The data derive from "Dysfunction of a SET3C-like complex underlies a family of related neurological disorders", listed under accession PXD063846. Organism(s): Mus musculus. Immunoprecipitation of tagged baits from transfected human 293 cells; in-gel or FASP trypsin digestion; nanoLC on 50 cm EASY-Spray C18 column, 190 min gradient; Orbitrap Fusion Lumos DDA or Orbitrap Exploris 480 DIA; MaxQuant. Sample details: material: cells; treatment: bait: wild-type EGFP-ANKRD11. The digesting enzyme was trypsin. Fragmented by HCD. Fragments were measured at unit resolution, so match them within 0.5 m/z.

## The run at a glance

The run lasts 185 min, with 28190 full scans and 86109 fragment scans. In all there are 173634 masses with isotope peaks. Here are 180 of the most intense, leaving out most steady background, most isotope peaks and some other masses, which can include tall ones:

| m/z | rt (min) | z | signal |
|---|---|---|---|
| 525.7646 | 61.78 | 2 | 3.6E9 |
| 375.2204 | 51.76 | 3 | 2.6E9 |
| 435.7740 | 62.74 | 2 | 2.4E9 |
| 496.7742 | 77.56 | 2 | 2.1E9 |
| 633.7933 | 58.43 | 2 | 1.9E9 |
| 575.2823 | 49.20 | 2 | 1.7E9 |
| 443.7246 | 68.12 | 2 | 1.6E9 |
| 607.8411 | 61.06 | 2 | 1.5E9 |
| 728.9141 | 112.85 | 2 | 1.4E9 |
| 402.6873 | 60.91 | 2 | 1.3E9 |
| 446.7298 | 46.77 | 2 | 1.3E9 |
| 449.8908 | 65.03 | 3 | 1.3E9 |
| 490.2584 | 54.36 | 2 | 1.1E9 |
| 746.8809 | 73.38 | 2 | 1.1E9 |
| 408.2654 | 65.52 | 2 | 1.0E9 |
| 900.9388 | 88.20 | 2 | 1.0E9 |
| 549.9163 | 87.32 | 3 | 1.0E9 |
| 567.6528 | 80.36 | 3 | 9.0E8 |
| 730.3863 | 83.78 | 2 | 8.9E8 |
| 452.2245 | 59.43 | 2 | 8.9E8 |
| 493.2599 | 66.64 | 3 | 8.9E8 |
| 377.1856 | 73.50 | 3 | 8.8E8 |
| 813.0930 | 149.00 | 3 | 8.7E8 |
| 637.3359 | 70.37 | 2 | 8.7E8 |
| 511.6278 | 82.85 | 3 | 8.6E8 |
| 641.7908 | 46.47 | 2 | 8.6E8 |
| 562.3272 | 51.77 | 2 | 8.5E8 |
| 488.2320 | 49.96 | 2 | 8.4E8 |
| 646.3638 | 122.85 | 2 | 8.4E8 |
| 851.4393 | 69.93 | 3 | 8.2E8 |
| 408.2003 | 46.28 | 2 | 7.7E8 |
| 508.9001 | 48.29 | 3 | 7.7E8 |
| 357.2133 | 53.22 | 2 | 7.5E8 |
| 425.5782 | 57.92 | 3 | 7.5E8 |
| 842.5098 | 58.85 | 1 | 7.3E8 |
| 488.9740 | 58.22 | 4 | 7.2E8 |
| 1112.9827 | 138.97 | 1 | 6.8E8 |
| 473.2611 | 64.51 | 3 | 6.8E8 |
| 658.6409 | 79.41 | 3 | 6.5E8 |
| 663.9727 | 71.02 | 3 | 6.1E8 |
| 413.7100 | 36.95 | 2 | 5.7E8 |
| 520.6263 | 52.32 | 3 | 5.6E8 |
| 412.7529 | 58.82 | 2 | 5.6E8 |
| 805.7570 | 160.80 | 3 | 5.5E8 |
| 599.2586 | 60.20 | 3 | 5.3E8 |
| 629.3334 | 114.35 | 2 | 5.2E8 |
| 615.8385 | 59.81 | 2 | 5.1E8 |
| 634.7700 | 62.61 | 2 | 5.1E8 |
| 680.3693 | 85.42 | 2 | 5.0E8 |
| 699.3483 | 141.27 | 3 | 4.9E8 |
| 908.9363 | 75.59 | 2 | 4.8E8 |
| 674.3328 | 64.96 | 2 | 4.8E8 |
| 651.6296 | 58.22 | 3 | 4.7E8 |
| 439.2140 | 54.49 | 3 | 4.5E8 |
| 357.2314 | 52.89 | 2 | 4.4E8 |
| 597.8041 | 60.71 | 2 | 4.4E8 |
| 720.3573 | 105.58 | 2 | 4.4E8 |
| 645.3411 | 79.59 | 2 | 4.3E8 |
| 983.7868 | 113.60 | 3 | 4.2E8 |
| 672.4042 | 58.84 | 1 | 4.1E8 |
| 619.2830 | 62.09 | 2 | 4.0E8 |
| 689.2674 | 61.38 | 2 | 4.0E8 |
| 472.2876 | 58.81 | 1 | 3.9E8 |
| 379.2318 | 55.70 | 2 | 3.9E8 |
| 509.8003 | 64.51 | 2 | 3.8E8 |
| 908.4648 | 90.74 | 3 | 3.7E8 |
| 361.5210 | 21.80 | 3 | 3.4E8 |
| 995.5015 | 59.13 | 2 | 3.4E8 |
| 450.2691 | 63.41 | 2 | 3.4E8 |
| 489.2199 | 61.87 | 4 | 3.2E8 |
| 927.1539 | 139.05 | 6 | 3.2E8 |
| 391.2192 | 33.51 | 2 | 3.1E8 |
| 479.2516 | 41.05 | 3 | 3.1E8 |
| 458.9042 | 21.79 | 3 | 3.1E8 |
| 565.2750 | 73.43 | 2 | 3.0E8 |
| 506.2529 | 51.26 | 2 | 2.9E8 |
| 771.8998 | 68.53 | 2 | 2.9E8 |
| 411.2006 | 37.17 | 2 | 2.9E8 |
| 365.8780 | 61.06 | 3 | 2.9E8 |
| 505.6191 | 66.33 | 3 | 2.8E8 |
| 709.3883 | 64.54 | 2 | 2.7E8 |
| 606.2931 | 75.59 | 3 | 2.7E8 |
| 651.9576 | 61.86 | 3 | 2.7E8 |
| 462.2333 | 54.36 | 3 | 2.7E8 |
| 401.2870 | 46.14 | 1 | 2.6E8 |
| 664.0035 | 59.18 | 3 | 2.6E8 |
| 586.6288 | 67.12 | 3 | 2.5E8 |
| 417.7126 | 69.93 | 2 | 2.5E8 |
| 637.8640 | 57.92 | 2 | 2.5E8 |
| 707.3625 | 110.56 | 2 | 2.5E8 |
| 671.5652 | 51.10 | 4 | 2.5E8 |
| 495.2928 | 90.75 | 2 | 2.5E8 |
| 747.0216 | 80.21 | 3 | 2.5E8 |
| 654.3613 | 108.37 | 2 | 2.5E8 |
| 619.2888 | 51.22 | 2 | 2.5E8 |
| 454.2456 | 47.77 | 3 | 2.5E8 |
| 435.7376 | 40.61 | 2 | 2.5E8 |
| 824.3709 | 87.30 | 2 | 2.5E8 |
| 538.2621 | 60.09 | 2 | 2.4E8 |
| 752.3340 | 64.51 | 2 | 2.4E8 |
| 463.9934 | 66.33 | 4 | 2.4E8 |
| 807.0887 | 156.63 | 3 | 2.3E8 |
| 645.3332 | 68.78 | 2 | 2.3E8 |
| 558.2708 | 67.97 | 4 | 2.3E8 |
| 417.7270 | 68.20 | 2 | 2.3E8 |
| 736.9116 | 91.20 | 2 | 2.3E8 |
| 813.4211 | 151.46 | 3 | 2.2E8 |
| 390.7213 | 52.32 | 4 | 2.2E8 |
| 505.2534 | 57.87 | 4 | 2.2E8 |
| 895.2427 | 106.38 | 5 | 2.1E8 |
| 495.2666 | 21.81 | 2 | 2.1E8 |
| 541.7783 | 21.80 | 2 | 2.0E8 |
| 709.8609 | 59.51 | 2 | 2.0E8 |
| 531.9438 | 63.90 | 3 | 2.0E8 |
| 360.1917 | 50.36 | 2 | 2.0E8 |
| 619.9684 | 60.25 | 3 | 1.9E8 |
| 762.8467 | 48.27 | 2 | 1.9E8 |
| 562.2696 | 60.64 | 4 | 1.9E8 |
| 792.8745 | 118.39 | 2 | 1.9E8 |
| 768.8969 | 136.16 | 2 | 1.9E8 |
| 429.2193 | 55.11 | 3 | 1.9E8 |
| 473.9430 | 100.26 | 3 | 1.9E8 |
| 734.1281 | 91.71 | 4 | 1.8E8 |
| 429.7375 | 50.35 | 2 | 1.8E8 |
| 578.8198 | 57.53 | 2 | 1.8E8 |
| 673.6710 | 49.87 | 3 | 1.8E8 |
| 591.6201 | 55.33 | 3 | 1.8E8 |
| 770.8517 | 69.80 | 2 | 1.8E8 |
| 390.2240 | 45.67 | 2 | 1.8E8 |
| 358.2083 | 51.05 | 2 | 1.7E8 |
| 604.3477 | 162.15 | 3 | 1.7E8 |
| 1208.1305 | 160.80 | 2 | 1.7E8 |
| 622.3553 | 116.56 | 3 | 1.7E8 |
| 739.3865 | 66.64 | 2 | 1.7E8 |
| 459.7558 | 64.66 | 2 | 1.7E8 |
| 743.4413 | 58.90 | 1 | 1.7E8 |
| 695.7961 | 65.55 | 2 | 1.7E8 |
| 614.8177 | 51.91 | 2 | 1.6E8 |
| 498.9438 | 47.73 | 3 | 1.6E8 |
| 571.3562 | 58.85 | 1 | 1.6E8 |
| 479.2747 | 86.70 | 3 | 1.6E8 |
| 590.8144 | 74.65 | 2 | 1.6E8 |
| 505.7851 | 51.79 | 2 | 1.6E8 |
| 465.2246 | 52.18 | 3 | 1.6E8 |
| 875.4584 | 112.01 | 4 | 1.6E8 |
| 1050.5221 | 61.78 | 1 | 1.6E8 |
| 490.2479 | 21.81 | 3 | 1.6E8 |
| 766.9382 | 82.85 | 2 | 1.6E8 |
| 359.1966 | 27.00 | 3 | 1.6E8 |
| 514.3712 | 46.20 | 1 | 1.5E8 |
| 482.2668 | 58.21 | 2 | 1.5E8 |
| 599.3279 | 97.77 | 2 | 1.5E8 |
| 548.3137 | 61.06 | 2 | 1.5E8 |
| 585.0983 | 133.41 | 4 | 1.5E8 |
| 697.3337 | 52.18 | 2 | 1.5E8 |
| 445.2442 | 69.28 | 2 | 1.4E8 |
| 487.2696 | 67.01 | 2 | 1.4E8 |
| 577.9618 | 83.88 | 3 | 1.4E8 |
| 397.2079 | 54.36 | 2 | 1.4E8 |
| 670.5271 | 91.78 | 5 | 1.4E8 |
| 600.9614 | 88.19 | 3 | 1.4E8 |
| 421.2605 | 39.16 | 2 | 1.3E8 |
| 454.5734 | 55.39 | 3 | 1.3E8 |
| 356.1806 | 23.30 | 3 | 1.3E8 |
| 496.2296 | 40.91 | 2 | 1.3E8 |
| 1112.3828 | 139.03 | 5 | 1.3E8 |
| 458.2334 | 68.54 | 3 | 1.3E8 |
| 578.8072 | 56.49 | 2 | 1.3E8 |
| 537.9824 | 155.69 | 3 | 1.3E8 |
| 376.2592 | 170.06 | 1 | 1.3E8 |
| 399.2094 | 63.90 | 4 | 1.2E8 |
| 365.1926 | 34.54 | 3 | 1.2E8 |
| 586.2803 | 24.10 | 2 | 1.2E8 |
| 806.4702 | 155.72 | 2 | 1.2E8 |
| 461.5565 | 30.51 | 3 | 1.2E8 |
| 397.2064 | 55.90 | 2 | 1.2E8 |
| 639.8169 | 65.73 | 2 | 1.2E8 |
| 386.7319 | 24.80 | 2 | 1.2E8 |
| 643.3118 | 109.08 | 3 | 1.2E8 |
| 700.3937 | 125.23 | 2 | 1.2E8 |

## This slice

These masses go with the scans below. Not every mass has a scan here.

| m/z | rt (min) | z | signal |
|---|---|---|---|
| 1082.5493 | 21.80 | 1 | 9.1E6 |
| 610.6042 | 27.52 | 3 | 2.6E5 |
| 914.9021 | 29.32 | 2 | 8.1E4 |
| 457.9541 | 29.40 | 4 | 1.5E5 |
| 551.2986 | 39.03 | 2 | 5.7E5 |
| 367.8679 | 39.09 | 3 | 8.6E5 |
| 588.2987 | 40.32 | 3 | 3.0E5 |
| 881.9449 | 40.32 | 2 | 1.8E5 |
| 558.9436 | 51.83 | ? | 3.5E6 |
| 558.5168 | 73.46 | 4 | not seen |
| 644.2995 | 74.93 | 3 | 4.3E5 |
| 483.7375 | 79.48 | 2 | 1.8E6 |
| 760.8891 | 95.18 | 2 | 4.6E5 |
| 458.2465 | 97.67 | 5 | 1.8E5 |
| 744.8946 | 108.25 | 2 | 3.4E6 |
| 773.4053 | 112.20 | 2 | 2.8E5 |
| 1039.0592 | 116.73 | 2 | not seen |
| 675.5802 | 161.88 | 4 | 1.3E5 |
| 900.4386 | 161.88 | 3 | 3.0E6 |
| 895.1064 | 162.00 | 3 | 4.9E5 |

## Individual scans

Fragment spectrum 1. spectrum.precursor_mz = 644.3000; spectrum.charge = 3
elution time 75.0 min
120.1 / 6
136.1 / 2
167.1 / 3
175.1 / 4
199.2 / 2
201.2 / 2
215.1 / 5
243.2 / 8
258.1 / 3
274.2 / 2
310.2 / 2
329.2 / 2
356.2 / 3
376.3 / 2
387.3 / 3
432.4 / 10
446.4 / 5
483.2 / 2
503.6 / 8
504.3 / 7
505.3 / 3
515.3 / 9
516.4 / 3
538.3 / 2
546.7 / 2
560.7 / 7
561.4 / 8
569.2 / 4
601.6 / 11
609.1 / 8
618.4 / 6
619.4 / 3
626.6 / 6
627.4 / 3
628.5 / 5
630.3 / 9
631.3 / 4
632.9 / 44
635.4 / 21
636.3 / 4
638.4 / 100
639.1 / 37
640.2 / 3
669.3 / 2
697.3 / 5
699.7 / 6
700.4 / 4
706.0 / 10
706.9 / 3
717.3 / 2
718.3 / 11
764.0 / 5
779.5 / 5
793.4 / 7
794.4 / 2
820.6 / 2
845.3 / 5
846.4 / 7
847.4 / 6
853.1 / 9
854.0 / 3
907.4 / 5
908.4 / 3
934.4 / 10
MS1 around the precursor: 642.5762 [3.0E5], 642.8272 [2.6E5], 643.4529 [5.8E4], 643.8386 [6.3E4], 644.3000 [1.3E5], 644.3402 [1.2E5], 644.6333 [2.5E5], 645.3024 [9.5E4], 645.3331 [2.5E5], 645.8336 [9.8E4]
Matched peaks: {"175.1": "y1+", "274.2": "y2+", "387.3": "y3+", "515.3": "y4+", "630.3": "y5+", "793.4": "y6+", "907.4": "y7+", "706.0": "y11++", "779.5": "y12++", "853.1": "y13++", "601.6": "y14+++", "638.4": "p-H2O+++", "639.1": "p-NH3+++", "120.1": "imm F", "136.1": "imm Y", "516.4": "y4+ isotope", "631.3": "y5+ isotope", "794.4": "y6+ isotope", "908.4": "y7+ isotope"}
Best candidate: EPFFHGH[+57.0215]DNYDQLVR [tentative]; else EPFFH[+57.0215]GHDNYDQLVR [doubtful]; else EPFFHGHD[+57.0215]NYDQLVR [doubtful]

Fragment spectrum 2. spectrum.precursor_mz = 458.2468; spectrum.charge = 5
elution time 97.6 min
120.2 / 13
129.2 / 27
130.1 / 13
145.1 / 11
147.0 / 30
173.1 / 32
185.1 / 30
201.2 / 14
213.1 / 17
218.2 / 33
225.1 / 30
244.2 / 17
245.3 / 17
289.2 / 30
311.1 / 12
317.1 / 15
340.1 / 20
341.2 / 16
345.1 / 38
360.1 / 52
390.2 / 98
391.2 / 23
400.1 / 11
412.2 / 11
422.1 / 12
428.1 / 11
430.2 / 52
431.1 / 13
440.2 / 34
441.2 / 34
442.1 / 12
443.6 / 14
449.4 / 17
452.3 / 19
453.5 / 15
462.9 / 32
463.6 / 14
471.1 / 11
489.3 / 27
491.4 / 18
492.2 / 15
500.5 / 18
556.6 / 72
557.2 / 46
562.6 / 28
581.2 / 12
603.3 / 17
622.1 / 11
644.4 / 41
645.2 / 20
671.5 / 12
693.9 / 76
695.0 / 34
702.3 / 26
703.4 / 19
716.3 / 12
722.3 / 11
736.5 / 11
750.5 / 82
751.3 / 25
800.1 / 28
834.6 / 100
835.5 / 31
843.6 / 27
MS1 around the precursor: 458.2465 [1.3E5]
Matched peaks: {"147.0": "y1+", "218.2": "y2+", "289.2": "y3+", "145.1": "y3++", "390.2": "y4+", "489.3": "y5+", "245.3": "y5++", "225.1": "b2+", "340.1": "b3+", "440.2": "b8++", "644.4": "b11++", "430.2": "b11+++", "693.9": "b12++", "462.9": "b12+++", "750.5": "b13++", "800.1": "b14++", "843.6": "b15++", "201.2": "y2-NH3+", "834.6": "b15-H2O++", "391.2": "y4+ isotope"}
Best candidate: SHDPEEAIRHDVIVSIVTAAK [confident]

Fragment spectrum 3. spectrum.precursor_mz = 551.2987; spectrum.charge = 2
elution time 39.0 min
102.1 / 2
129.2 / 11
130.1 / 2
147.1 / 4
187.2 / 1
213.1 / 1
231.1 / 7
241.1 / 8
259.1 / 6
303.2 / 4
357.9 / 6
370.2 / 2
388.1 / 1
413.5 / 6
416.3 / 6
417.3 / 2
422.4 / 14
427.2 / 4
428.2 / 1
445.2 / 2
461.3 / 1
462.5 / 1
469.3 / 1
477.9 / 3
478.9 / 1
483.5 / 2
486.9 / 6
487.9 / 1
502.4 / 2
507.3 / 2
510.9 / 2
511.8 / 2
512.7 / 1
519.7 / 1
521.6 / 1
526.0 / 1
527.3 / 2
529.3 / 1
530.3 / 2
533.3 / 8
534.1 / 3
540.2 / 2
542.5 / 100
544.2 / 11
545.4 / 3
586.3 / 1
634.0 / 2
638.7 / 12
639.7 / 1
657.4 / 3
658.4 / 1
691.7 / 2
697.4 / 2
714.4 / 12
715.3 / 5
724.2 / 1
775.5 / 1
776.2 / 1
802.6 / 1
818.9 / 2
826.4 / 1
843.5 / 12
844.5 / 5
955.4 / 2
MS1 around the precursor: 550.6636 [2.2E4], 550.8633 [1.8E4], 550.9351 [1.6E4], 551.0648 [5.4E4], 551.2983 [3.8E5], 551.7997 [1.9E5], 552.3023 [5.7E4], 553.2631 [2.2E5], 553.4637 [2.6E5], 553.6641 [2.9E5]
Matched peaks: {"147.1": "y1+", "303.2": "y2+", "416.3": "y3+", "544.2": "y4+", "657.4": "y5+", "714.4": "y6+", "357.9": "y6++", "843.5": "y7+", "422.4": "y7++", "486.9": "y8++", "259.1": "b2+", "129.2": "y1-H2O+", "241.1": "b2-H2O+", "370.2": "b3-H2O+", "427.2": "b4-H2O+", "102.1": "a1+", "231.1": "a2+", "542.5": "p-H2O++", "417.3": "y3+ isotope", "428.2": "b4-H2O+ isotope", "545.4": "y4+ isotope", "658.4": "y5+ isotope", "715.3": "y6+ isotope", "844.5": "y7+ isotope"}
Best candidate: EEEGLQLRK [tentative]; else EEEGIQLRK [tentative]

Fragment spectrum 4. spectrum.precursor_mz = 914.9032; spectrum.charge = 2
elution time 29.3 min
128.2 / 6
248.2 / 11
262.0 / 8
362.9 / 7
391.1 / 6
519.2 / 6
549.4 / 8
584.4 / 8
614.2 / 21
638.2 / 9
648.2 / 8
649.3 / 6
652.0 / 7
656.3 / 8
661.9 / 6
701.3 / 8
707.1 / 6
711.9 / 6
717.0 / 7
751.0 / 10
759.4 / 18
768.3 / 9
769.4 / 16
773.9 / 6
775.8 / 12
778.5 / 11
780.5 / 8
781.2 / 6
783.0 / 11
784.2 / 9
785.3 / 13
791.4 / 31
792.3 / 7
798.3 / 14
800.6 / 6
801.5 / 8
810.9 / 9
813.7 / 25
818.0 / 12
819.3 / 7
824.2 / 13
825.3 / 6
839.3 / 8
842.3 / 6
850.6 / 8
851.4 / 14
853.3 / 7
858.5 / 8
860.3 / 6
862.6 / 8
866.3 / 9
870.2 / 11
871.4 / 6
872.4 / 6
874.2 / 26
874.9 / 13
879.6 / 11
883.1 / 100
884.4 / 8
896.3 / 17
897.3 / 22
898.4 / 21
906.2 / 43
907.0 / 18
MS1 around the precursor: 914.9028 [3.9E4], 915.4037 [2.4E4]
Matched peaks: {"248.2": "y2+", "614.2": "y5+", "798.3": "y7+", "262.0": "b2+", "391.1": "b3+", "519.2": "b4+", "648.2": "b5+", "785.3": "b6+", "791.4": "b13++", "780.5": "y7-H2O+", "896.3": "y8-NH3+", "768.3": "b6-NH3+", "906.2": "p-H2O++"}
Best candidate: NM[+15.9949]EKEHMDAINHDTK [confident]

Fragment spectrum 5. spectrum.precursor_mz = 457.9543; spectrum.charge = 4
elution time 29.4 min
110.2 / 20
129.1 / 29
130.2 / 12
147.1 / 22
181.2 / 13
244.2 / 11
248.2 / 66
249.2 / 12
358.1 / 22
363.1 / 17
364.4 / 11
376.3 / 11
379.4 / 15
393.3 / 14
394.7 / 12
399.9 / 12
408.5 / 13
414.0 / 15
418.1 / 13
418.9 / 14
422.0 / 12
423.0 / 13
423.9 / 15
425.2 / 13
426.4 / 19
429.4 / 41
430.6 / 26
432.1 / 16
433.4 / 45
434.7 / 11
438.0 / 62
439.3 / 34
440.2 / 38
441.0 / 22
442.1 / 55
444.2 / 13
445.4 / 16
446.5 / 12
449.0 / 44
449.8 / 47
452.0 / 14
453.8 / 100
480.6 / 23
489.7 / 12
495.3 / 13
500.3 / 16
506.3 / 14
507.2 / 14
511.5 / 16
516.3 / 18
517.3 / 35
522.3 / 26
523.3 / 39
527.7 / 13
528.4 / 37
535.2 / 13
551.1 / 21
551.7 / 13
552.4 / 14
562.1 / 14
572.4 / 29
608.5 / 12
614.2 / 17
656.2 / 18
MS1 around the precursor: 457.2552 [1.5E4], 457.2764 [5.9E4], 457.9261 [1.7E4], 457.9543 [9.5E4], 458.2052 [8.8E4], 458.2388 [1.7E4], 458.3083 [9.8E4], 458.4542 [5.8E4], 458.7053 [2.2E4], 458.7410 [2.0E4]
Matched peaks: {"147.1": "y1+", "248.2": "y2+", "500.3": "y4+", "614.2": "y5+", "399.9": "y7++", "393.3": "b6++", "516.3": "b8++", "551.7": "b9++", "608.5": "b10++", "449.8": "b7-H2O++", "363.1": "y3+ or a3+", "453.8": "p-H2O++++", "110.2": "imm H"}
Best candidate: NM[+15.9949]EKEHMDAINHDTK [leaning]; else NMEKEHM[+15.9949]DAINHDTK [doubtful]

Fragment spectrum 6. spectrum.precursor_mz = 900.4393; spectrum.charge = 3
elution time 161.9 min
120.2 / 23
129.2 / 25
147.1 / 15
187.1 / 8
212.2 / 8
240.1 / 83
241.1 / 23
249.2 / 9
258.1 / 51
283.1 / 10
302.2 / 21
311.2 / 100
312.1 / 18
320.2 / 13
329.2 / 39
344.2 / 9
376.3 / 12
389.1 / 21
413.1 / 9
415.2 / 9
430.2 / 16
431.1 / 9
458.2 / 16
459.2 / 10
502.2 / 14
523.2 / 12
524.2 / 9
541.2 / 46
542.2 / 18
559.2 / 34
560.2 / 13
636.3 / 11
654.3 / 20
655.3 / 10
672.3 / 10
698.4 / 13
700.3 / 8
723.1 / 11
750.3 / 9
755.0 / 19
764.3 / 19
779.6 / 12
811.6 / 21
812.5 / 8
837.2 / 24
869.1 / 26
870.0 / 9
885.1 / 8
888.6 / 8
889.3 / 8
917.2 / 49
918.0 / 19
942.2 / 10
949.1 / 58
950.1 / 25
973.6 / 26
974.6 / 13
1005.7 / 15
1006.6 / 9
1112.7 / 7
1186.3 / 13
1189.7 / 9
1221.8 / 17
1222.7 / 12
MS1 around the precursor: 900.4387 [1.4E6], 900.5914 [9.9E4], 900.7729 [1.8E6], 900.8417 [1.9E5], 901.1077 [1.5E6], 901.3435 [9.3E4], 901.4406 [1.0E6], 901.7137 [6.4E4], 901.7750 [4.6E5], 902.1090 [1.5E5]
Matched peaks: {"376.3": "y4+", "523.2": "y5+", "636.3": "y6+", "764.3": "y7+", "698.4": "y12++", "755.0": "y13++", "811.6": "y14++", "541.2": "y14+++", "869.1": "y15++", "949.1": "y16++", "1005.7": "y17++", "1112.7": "y19++", "1186.3": "y20++", "1221.8": "y21++", "258.1": "b2+", "329.2": "b3+", "240.1": "b2-H2O+", "311.2": "b3-H2O+", "458.2": "b4-H2O+", "559.2": "b5-H2O+", "672.3": "b6-H2O+", "120.2": "imm F", "560.2": "b5-H2O+ isotope"}
Best candidate: EQAFTILC[+57.0215]DILM[+15.9949]IFSHQIM[+15.9949]SGGR [confident]

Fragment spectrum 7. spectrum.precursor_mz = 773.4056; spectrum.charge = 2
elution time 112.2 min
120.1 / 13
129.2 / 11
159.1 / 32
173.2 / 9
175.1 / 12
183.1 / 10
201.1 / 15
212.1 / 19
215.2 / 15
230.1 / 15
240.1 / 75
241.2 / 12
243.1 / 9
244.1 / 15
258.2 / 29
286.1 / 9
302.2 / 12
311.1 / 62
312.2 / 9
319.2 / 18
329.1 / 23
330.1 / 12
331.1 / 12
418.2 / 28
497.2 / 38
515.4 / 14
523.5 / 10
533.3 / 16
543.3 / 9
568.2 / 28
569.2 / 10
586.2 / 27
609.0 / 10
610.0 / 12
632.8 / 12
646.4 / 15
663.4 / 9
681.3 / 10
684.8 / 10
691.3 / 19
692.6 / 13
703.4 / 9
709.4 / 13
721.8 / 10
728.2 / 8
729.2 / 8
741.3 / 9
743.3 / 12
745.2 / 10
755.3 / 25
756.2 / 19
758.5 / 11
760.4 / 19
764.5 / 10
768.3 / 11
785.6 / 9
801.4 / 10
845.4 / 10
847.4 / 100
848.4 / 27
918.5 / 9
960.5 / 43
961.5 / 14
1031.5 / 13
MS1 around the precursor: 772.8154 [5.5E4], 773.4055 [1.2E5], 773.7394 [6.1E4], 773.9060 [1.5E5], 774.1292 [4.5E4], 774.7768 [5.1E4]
Matched peaks: {"175.1": "y1+", "319.2": "y3+", "533.3": "y5+", "646.4": "y6+", "760.4": "y7+", "847.4": "y8+", "960.5": "y9+", "1031.5": "y10+", "258.2": "b2+", "329.1": "b3+", "586.2": "b5+", "240.1": "b2-H2O+", "311.1": "b3-H2O+", "497.2": "b4-H2O+", "568.2": "b5-H2O+", "681.3": "b6-H2O+", "768.3": "b7-H2O+", "230.1": "a2+", "764.5": "p-H2O++", "569.2": "b5-H2O+ isotope", "848.4": "y8+ isotope", "961.5": "y9+ isotope"}
Best candidate: E[+57.0215]AAWAISNLTISGR [tentative]; else [+57.0215]-EAAWAISNLTISGR [doubtful]

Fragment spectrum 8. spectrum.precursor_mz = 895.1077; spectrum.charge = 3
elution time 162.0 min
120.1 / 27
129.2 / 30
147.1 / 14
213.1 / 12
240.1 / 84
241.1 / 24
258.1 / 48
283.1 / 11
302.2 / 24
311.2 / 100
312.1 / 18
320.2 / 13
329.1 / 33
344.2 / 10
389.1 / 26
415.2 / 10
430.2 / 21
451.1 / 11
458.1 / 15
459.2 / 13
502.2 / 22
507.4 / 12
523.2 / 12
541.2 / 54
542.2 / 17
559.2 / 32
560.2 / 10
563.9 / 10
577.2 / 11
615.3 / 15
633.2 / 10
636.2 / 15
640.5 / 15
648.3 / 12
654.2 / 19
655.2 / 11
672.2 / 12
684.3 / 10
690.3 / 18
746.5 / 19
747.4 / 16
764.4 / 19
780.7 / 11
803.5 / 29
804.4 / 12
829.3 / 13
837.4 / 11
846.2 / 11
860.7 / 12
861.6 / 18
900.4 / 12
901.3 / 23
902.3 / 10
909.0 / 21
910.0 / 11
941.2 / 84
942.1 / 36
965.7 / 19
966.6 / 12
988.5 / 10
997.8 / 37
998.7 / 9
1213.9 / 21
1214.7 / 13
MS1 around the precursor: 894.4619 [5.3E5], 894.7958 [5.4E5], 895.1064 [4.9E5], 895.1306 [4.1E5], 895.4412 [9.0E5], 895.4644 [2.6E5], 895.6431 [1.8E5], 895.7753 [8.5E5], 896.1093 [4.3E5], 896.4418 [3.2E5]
Compared with scan 6, this peptide measures about 15.99 Da lighter. Shared peaks include scan 6's b2+, b3+, y5+, y6+ and y7+. Shifted by that mass, divided by the ion's charge: scan 6's y16++ to 941.2, y17++ to 997.8, y21++ to 1213.9.
Matched peaks: {"523.2": "y5+", "636.2": "y6+", "764.4": "y7+", "901.3": "y8+", "988.5": "y9+", "941.2": "y16++", "997.8": "y17++", "1213.9": "y21++", "258.1": "b2+", "329.1": "b3+", "577.2": "b5+", "240.1": "b2-H2O+", "311.2": "b3-H2O+", "559.2": "b5-H2O+", "690.3": "b6+ or y12++", "803.5": "b7+ or y14++", "120.1": "imm F", "560.2": "b5-H2O+ isotope", "902.3": "y8+ isotope"}
Best candidate: EQAFTILC[+57.0215]DILMIFSHQIM[+15.9949]SGGR [confident]

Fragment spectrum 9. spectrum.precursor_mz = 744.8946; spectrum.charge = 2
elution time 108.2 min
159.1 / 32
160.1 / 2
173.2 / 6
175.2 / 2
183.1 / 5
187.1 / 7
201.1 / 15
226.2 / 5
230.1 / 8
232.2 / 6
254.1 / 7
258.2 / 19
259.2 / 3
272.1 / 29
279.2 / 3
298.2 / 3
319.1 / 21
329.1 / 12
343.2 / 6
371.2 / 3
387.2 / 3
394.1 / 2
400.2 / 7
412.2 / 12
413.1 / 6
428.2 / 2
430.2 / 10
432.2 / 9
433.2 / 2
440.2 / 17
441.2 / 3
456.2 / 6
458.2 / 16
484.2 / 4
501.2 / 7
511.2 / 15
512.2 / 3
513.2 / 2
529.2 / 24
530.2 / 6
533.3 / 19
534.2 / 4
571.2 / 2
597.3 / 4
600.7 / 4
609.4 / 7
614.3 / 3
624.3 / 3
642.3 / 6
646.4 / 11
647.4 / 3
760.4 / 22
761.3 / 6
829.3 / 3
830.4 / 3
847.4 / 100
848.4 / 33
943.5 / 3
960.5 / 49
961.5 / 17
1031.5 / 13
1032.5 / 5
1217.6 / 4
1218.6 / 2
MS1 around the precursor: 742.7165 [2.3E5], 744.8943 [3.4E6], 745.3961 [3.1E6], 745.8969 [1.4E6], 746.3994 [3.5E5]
Matched peaks: {"175.2": "y1+", "232.2": "y2+", "319.1": "y3+", "432.2": "y4+", "533.3": "y5+", "646.4": "y6+", "760.4": "y7+", "847.4": "y8+", "960.5": "y9+", "1031.5": "y10+", "1217.6": "y11+", "609.4": "y11++", "201.1": "b2+", "272.1": "b3+", "458.2": "b4+", "529.2": "b5+", "642.3": "b6+", "829.3": "y8-H2O+", "830.4": "y8-NH3+", "943.5": "y9-NH3+", "183.1": "b2-H2O+", "254.1": "b3-H2O+", "440.2": "b4-H2O+", "511.2": "b5-H2O+", "624.3": "b6-H2O+", "173.2": "a2+", "430.2": "a4+", "501.2": "a5+", "614.3": "a6+", "159.1": "imm W", "433.2": "y4+ isotope", "530.2": "b5+ isotope", "534.2": "y5+ isotope", "647.4": "y6+ isotope", "761.3": "y7+ isotope", "848.4": "y8+ isotope", "961.5": "y9+ isotope", "1032.5": "y10+ isotope", "1218.6": "y11+ isotope"}
Best candidate: EAAWAISNLTISGR [confident]

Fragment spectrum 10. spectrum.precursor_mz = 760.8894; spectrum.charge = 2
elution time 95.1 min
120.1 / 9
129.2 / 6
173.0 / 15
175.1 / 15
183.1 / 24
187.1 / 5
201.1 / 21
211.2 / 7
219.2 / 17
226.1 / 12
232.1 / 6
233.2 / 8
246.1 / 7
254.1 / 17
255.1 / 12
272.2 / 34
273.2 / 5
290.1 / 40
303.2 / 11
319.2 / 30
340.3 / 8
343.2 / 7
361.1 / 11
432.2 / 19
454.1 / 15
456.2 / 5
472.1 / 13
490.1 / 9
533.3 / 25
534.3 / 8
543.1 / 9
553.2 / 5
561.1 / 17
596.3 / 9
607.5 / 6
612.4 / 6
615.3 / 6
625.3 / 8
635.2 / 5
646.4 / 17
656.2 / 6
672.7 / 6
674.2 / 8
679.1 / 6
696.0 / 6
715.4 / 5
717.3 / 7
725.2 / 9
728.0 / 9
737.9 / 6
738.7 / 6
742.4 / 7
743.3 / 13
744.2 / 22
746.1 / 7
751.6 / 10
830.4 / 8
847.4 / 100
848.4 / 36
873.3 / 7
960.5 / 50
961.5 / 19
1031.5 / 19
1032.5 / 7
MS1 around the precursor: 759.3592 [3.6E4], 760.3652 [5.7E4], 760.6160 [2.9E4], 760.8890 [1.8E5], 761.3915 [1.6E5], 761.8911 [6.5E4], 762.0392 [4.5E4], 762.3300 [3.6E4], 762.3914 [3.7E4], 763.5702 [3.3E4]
Relative to scan 9, this peptide measures about 31.99 Da heavier. The peaks in common include that scan's y2+, y3+, y4+, y5+, y6+, y8+, y9+ and y10+. Shifted by that mass, divided by the ion's charge: scan 9's b4+ to 490.1, b5+ to 561.1, b6+ to 674.2, y11++ to 625.3.
Matched peaks: {"175.1": "y1+", "232.1": "y2+", "319.2": "y3+", "432.2": "y4+", "533.3": "y5+", "646.4": "y6+", "847.4": "y8+", "960.5": "y9+", "1031.5": "y10+", "625.3": "y11++", "201.1": "b2+", "272.2": "b3+", "490.1": "b4+", "561.1": "b5+", "674.2": "b6+", "742.4": "y7-H2O+", "830.4": "y8-NH3+", "183.1": "b2-H2O+", "254.1": "b3-H2O+", "543.1": "b5-H2O+", "656.2": "b6-H2O+", "173.0": "a2+", "472.1": "b4-H2O+ or y9-H2O++", "743.3": "b7-H2O+ or y7-NH3+", "534.3": "y5+ isotope", "848.4": "y8+ isotope", "961.5": "y9+ isotope", "1032.5": "y10+ isotope"}
Best candidate: EAAW[+31.9898]AISNLTISGR [fairly confident]

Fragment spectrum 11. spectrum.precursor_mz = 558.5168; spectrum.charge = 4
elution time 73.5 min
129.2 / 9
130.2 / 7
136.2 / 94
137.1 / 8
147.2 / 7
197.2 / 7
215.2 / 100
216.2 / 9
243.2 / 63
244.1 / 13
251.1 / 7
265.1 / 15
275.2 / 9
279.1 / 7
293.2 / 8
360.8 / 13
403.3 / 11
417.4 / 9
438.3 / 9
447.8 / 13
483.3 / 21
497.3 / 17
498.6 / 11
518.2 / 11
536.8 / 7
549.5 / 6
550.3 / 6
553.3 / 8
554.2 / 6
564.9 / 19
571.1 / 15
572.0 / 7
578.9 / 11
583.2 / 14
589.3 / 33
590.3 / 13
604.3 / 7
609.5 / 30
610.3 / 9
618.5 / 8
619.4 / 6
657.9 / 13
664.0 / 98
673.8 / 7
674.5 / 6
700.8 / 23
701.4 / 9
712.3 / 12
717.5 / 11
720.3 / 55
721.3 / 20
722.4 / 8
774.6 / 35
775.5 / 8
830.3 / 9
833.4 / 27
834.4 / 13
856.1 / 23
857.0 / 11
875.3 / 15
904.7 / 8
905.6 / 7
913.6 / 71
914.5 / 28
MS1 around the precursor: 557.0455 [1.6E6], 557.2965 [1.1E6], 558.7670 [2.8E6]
Matched peaks: {"147.2": "y1+", "275.2": "y2+", "403.3": "y3+", "518.2": "y4+", "589.3": "y5+", "720.3": "y6+", "360.8": "y6++", "833.4": "y7+", "417.4": "y7++", "673.8": "y11++", "717.5": "y12++", "774.6": "y13++", "856.1": "y14++", "913.6": "y15++", "664.0": "y16+++", "243.2": "b2+", "618.5": "b10++", "215.2": "a2+", "609.5": "y15+++ or b10-H2O++", "136.2": "imm Y", "590.3": "y5+ isotope", "721.3": "y6+ isotope", "834.4": "y7+ isotope"}
Best candidate: LEYN[+0.9840]YNSHNVYIMADKQK [tentative]; else LEYNYN[+0.9840]SHNVYIMADKQK [tentative]; else LEYNYNSHN[+0.9840]VYIMADKQK [doubtful]

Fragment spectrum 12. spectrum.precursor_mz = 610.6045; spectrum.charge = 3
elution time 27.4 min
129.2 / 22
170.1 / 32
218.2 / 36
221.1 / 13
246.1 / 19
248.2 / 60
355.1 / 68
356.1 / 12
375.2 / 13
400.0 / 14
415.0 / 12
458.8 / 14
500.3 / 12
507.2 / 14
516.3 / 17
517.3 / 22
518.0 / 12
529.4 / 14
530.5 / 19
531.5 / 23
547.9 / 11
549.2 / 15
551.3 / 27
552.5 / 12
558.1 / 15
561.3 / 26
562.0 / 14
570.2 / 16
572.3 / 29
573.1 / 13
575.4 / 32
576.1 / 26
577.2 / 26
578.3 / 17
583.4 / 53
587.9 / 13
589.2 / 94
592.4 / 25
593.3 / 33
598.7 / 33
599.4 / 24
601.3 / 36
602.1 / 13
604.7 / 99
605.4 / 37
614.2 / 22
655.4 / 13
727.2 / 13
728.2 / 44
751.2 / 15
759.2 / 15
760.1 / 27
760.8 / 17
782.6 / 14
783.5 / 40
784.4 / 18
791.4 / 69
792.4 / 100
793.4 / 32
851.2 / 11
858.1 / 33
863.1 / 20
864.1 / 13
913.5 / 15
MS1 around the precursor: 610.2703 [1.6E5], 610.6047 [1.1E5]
Matched peaks: {"248.2": "y2+", "500.3": "y4+", "727.2": "y6+", "913.5": "y8+", "728.2": "y12++", "792.4": "y13++", "858.1": "y14++", "246.1": "b2+", "375.2": "b3+", "458.8": "b7++", "516.3": "b8++", "791.4": "b13++", "129.2": "y1-H2O+", "218.2": "a2+", "400.0": "y7++ or y10+++", "599.4": "y10++ or b10-H2O++", "614.2": "y5+ or b5-H2O+"}
Best candidate: NMEKEHM[+15.9949]DAINHDTK as its M+1 isotope [confident]

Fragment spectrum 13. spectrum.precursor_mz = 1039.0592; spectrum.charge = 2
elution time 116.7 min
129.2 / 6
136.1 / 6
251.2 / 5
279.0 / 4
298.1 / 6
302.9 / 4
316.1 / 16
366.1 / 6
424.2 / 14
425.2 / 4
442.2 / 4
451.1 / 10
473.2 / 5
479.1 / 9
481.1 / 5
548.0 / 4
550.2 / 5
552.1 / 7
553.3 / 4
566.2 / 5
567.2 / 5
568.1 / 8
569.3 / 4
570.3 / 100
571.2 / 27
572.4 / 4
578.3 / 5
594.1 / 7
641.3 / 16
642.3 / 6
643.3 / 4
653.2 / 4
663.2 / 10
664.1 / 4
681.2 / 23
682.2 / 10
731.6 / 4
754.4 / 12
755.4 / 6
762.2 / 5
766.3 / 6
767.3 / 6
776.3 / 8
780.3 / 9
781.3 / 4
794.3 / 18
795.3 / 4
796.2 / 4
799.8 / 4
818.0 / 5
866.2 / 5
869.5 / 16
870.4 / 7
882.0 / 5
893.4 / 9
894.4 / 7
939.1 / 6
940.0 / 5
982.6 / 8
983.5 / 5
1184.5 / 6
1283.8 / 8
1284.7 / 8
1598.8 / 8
Matched peaks: {"473.2": "y4+", "570.3": "y5+", "641.3": "y6+", "754.4": "y7+", "869.5": "y8+", "1184.5": "y11+", "1283.8": "y12+", "1598.8": "y15+", "799.8": "y15++", "939.1": "y17++", "316.1": "b3+", "479.1": "b4+", "566.2": "b5+", "681.2": "b6+", "794.3": "b7+", "893.4": "b8+", "298.1": "b3-H2O+", "663.2": "b6-H2O+", "776.3": "b7-H2O+", "451.1": "a4+", "653.2": "a6+", "766.3": "a7+", "982.6": "y18++ or y9+", "136.1": "imm Y", "571.2": "y5+ isotope", "664.1": "b6-H2O+ isotope", "682.2": "b6+ isotope", "755.4": "y7+ isotope", "795.3": "b7+ isotope", "870.4": "y8+ isotope", "1284.7": "y12+ isotope"}
Best candidate: LSDYSDIVTTLDLAPPTKK [confident]

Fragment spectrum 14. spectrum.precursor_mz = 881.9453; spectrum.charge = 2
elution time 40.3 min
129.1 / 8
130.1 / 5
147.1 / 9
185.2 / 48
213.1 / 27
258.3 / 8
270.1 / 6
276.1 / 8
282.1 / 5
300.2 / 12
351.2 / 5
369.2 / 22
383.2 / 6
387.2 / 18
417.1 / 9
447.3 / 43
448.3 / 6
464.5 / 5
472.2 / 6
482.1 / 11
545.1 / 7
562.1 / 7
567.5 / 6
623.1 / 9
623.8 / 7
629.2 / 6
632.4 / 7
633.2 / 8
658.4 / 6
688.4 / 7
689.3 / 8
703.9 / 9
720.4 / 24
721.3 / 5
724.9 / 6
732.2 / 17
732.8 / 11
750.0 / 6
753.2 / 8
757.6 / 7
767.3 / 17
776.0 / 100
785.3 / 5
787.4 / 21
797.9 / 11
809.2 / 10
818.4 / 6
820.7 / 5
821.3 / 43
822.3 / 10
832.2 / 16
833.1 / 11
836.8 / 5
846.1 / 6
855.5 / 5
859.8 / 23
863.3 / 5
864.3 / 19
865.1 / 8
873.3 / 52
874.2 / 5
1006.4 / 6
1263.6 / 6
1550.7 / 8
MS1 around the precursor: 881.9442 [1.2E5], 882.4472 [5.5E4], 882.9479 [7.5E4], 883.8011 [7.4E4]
Matched peaks: {"147.1": "y1+", "276.1": "y2+", "447.3": "y4+", "562.1": "y5+", "633.2": "y6+", "720.4": "y7+", "821.3": "y8+", "1006.4": "y9+", "1263.6": "y11+", "632.4": "y11++", "689.3": "y12++", "732.2": "y13++", "1550.7": "y14+", "776.0": "y14++", "832.2": "y15++", "213.1": "b2+", "300.2": "b3+", "387.2": "b4+", "629.2": "b6+", "129.1": "y1-H2O+", "545.1": "y5-NH3+", "282.1": "b3-H2O+", "369.2": "b4-H2O+", "185.2": "a2+", "472.2": "a5+", "873.3": "p-H2O++", "448.3": "y4+ isotope", "721.3": "y7+ isotope", "822.3": "y8+ isotope"}
Best candidate: VISSIEQK[+57.0215]TSADGNEK [fairly confident]

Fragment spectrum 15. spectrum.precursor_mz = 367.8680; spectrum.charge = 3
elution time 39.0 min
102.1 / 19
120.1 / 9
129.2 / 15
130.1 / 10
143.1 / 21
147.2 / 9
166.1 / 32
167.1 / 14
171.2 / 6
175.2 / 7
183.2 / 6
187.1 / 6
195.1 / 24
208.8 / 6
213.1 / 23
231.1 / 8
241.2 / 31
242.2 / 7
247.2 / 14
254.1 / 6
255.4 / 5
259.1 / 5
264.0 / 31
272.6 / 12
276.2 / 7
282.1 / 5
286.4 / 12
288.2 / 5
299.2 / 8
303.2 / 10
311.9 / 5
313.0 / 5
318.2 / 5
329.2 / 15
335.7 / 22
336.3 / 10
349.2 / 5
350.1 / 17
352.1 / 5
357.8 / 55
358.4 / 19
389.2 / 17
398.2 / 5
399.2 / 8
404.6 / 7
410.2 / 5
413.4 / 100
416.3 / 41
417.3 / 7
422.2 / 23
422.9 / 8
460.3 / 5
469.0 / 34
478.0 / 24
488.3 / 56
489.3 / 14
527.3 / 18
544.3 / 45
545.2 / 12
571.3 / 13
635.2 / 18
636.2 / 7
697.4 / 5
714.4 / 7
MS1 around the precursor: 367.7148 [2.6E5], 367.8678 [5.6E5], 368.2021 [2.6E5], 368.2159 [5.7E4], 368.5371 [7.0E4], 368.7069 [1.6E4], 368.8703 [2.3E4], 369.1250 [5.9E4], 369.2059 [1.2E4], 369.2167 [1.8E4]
Matched peaks: {"147.2": "y1+", "303.2": "y2+", "416.3": "y3+", "544.3": "y4+", "272.6": "y4++", "329.2": "y5++", "714.4": "y6+", "357.8": "y6++", "422.2": "y7++", "259.1": "b2+", "129.2": "y1-H2O+", "398.2": "y3-H2O+", "241.2": "b2-H2O+", "102.1": "a1+", "231.1": "a2+", "417.3": "y3+ isotope", "545.2": "y4+ isotope"}
Best candidate: EEEGLQLRK [tentative]; else EEEGIQLRK [tentative]

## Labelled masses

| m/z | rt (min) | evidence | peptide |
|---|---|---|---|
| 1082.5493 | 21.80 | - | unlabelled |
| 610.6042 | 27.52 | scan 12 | NMEKEHM[+15.9949]DAINHDTK as its M+1 isotope |
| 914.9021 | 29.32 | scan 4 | NM[+15.9949]EKEHMDAINHDTK |
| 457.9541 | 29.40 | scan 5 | NM[+15.9949]EKEHMDAINHDTK (site uncertain) |
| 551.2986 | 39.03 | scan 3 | EEEGLQLRK (I or L uncertain) |
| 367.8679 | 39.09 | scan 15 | EEEGLQLRK (I or L uncertain) |
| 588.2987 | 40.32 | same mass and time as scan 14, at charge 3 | VISSIEQK[+57.0215]TSADGNEK |
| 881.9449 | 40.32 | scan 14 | VISSIEQK[+57.0215]TSADGNEK |
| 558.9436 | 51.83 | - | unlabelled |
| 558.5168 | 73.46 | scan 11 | LEYN[+0.9840]YNSHNVYIMADKQK (site uncertain) |
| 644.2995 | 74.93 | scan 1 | EPFFHGH[+57.0215]DNYDQLVR (only a guess) |
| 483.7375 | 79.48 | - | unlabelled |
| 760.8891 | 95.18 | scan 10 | EAAW[+31.9898]AISNLTISGR |
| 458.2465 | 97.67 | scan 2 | SHDPEEAIRHDVIVSIVTAAK |
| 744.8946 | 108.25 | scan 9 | EAAWAISNLTISGR |
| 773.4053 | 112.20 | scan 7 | E[+57.0215]AAWAISNLTISGR (only a guess) |
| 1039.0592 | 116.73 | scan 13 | LSDYSDIVTTLDLAPPTKK |
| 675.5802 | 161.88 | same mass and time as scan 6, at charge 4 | EQAFTILC[+57.0215]DILM[+15.9949]IFSHQIM[+15.9949]SGGR |
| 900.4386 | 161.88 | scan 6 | EQAFTILC[+57.0215]DILM[+15.9949]IFSHQIM[+15.9949]SGGR |
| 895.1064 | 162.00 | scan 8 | EQAFTILC[+57.0215]DILMIFSHQIM[+15.9949]SGGR |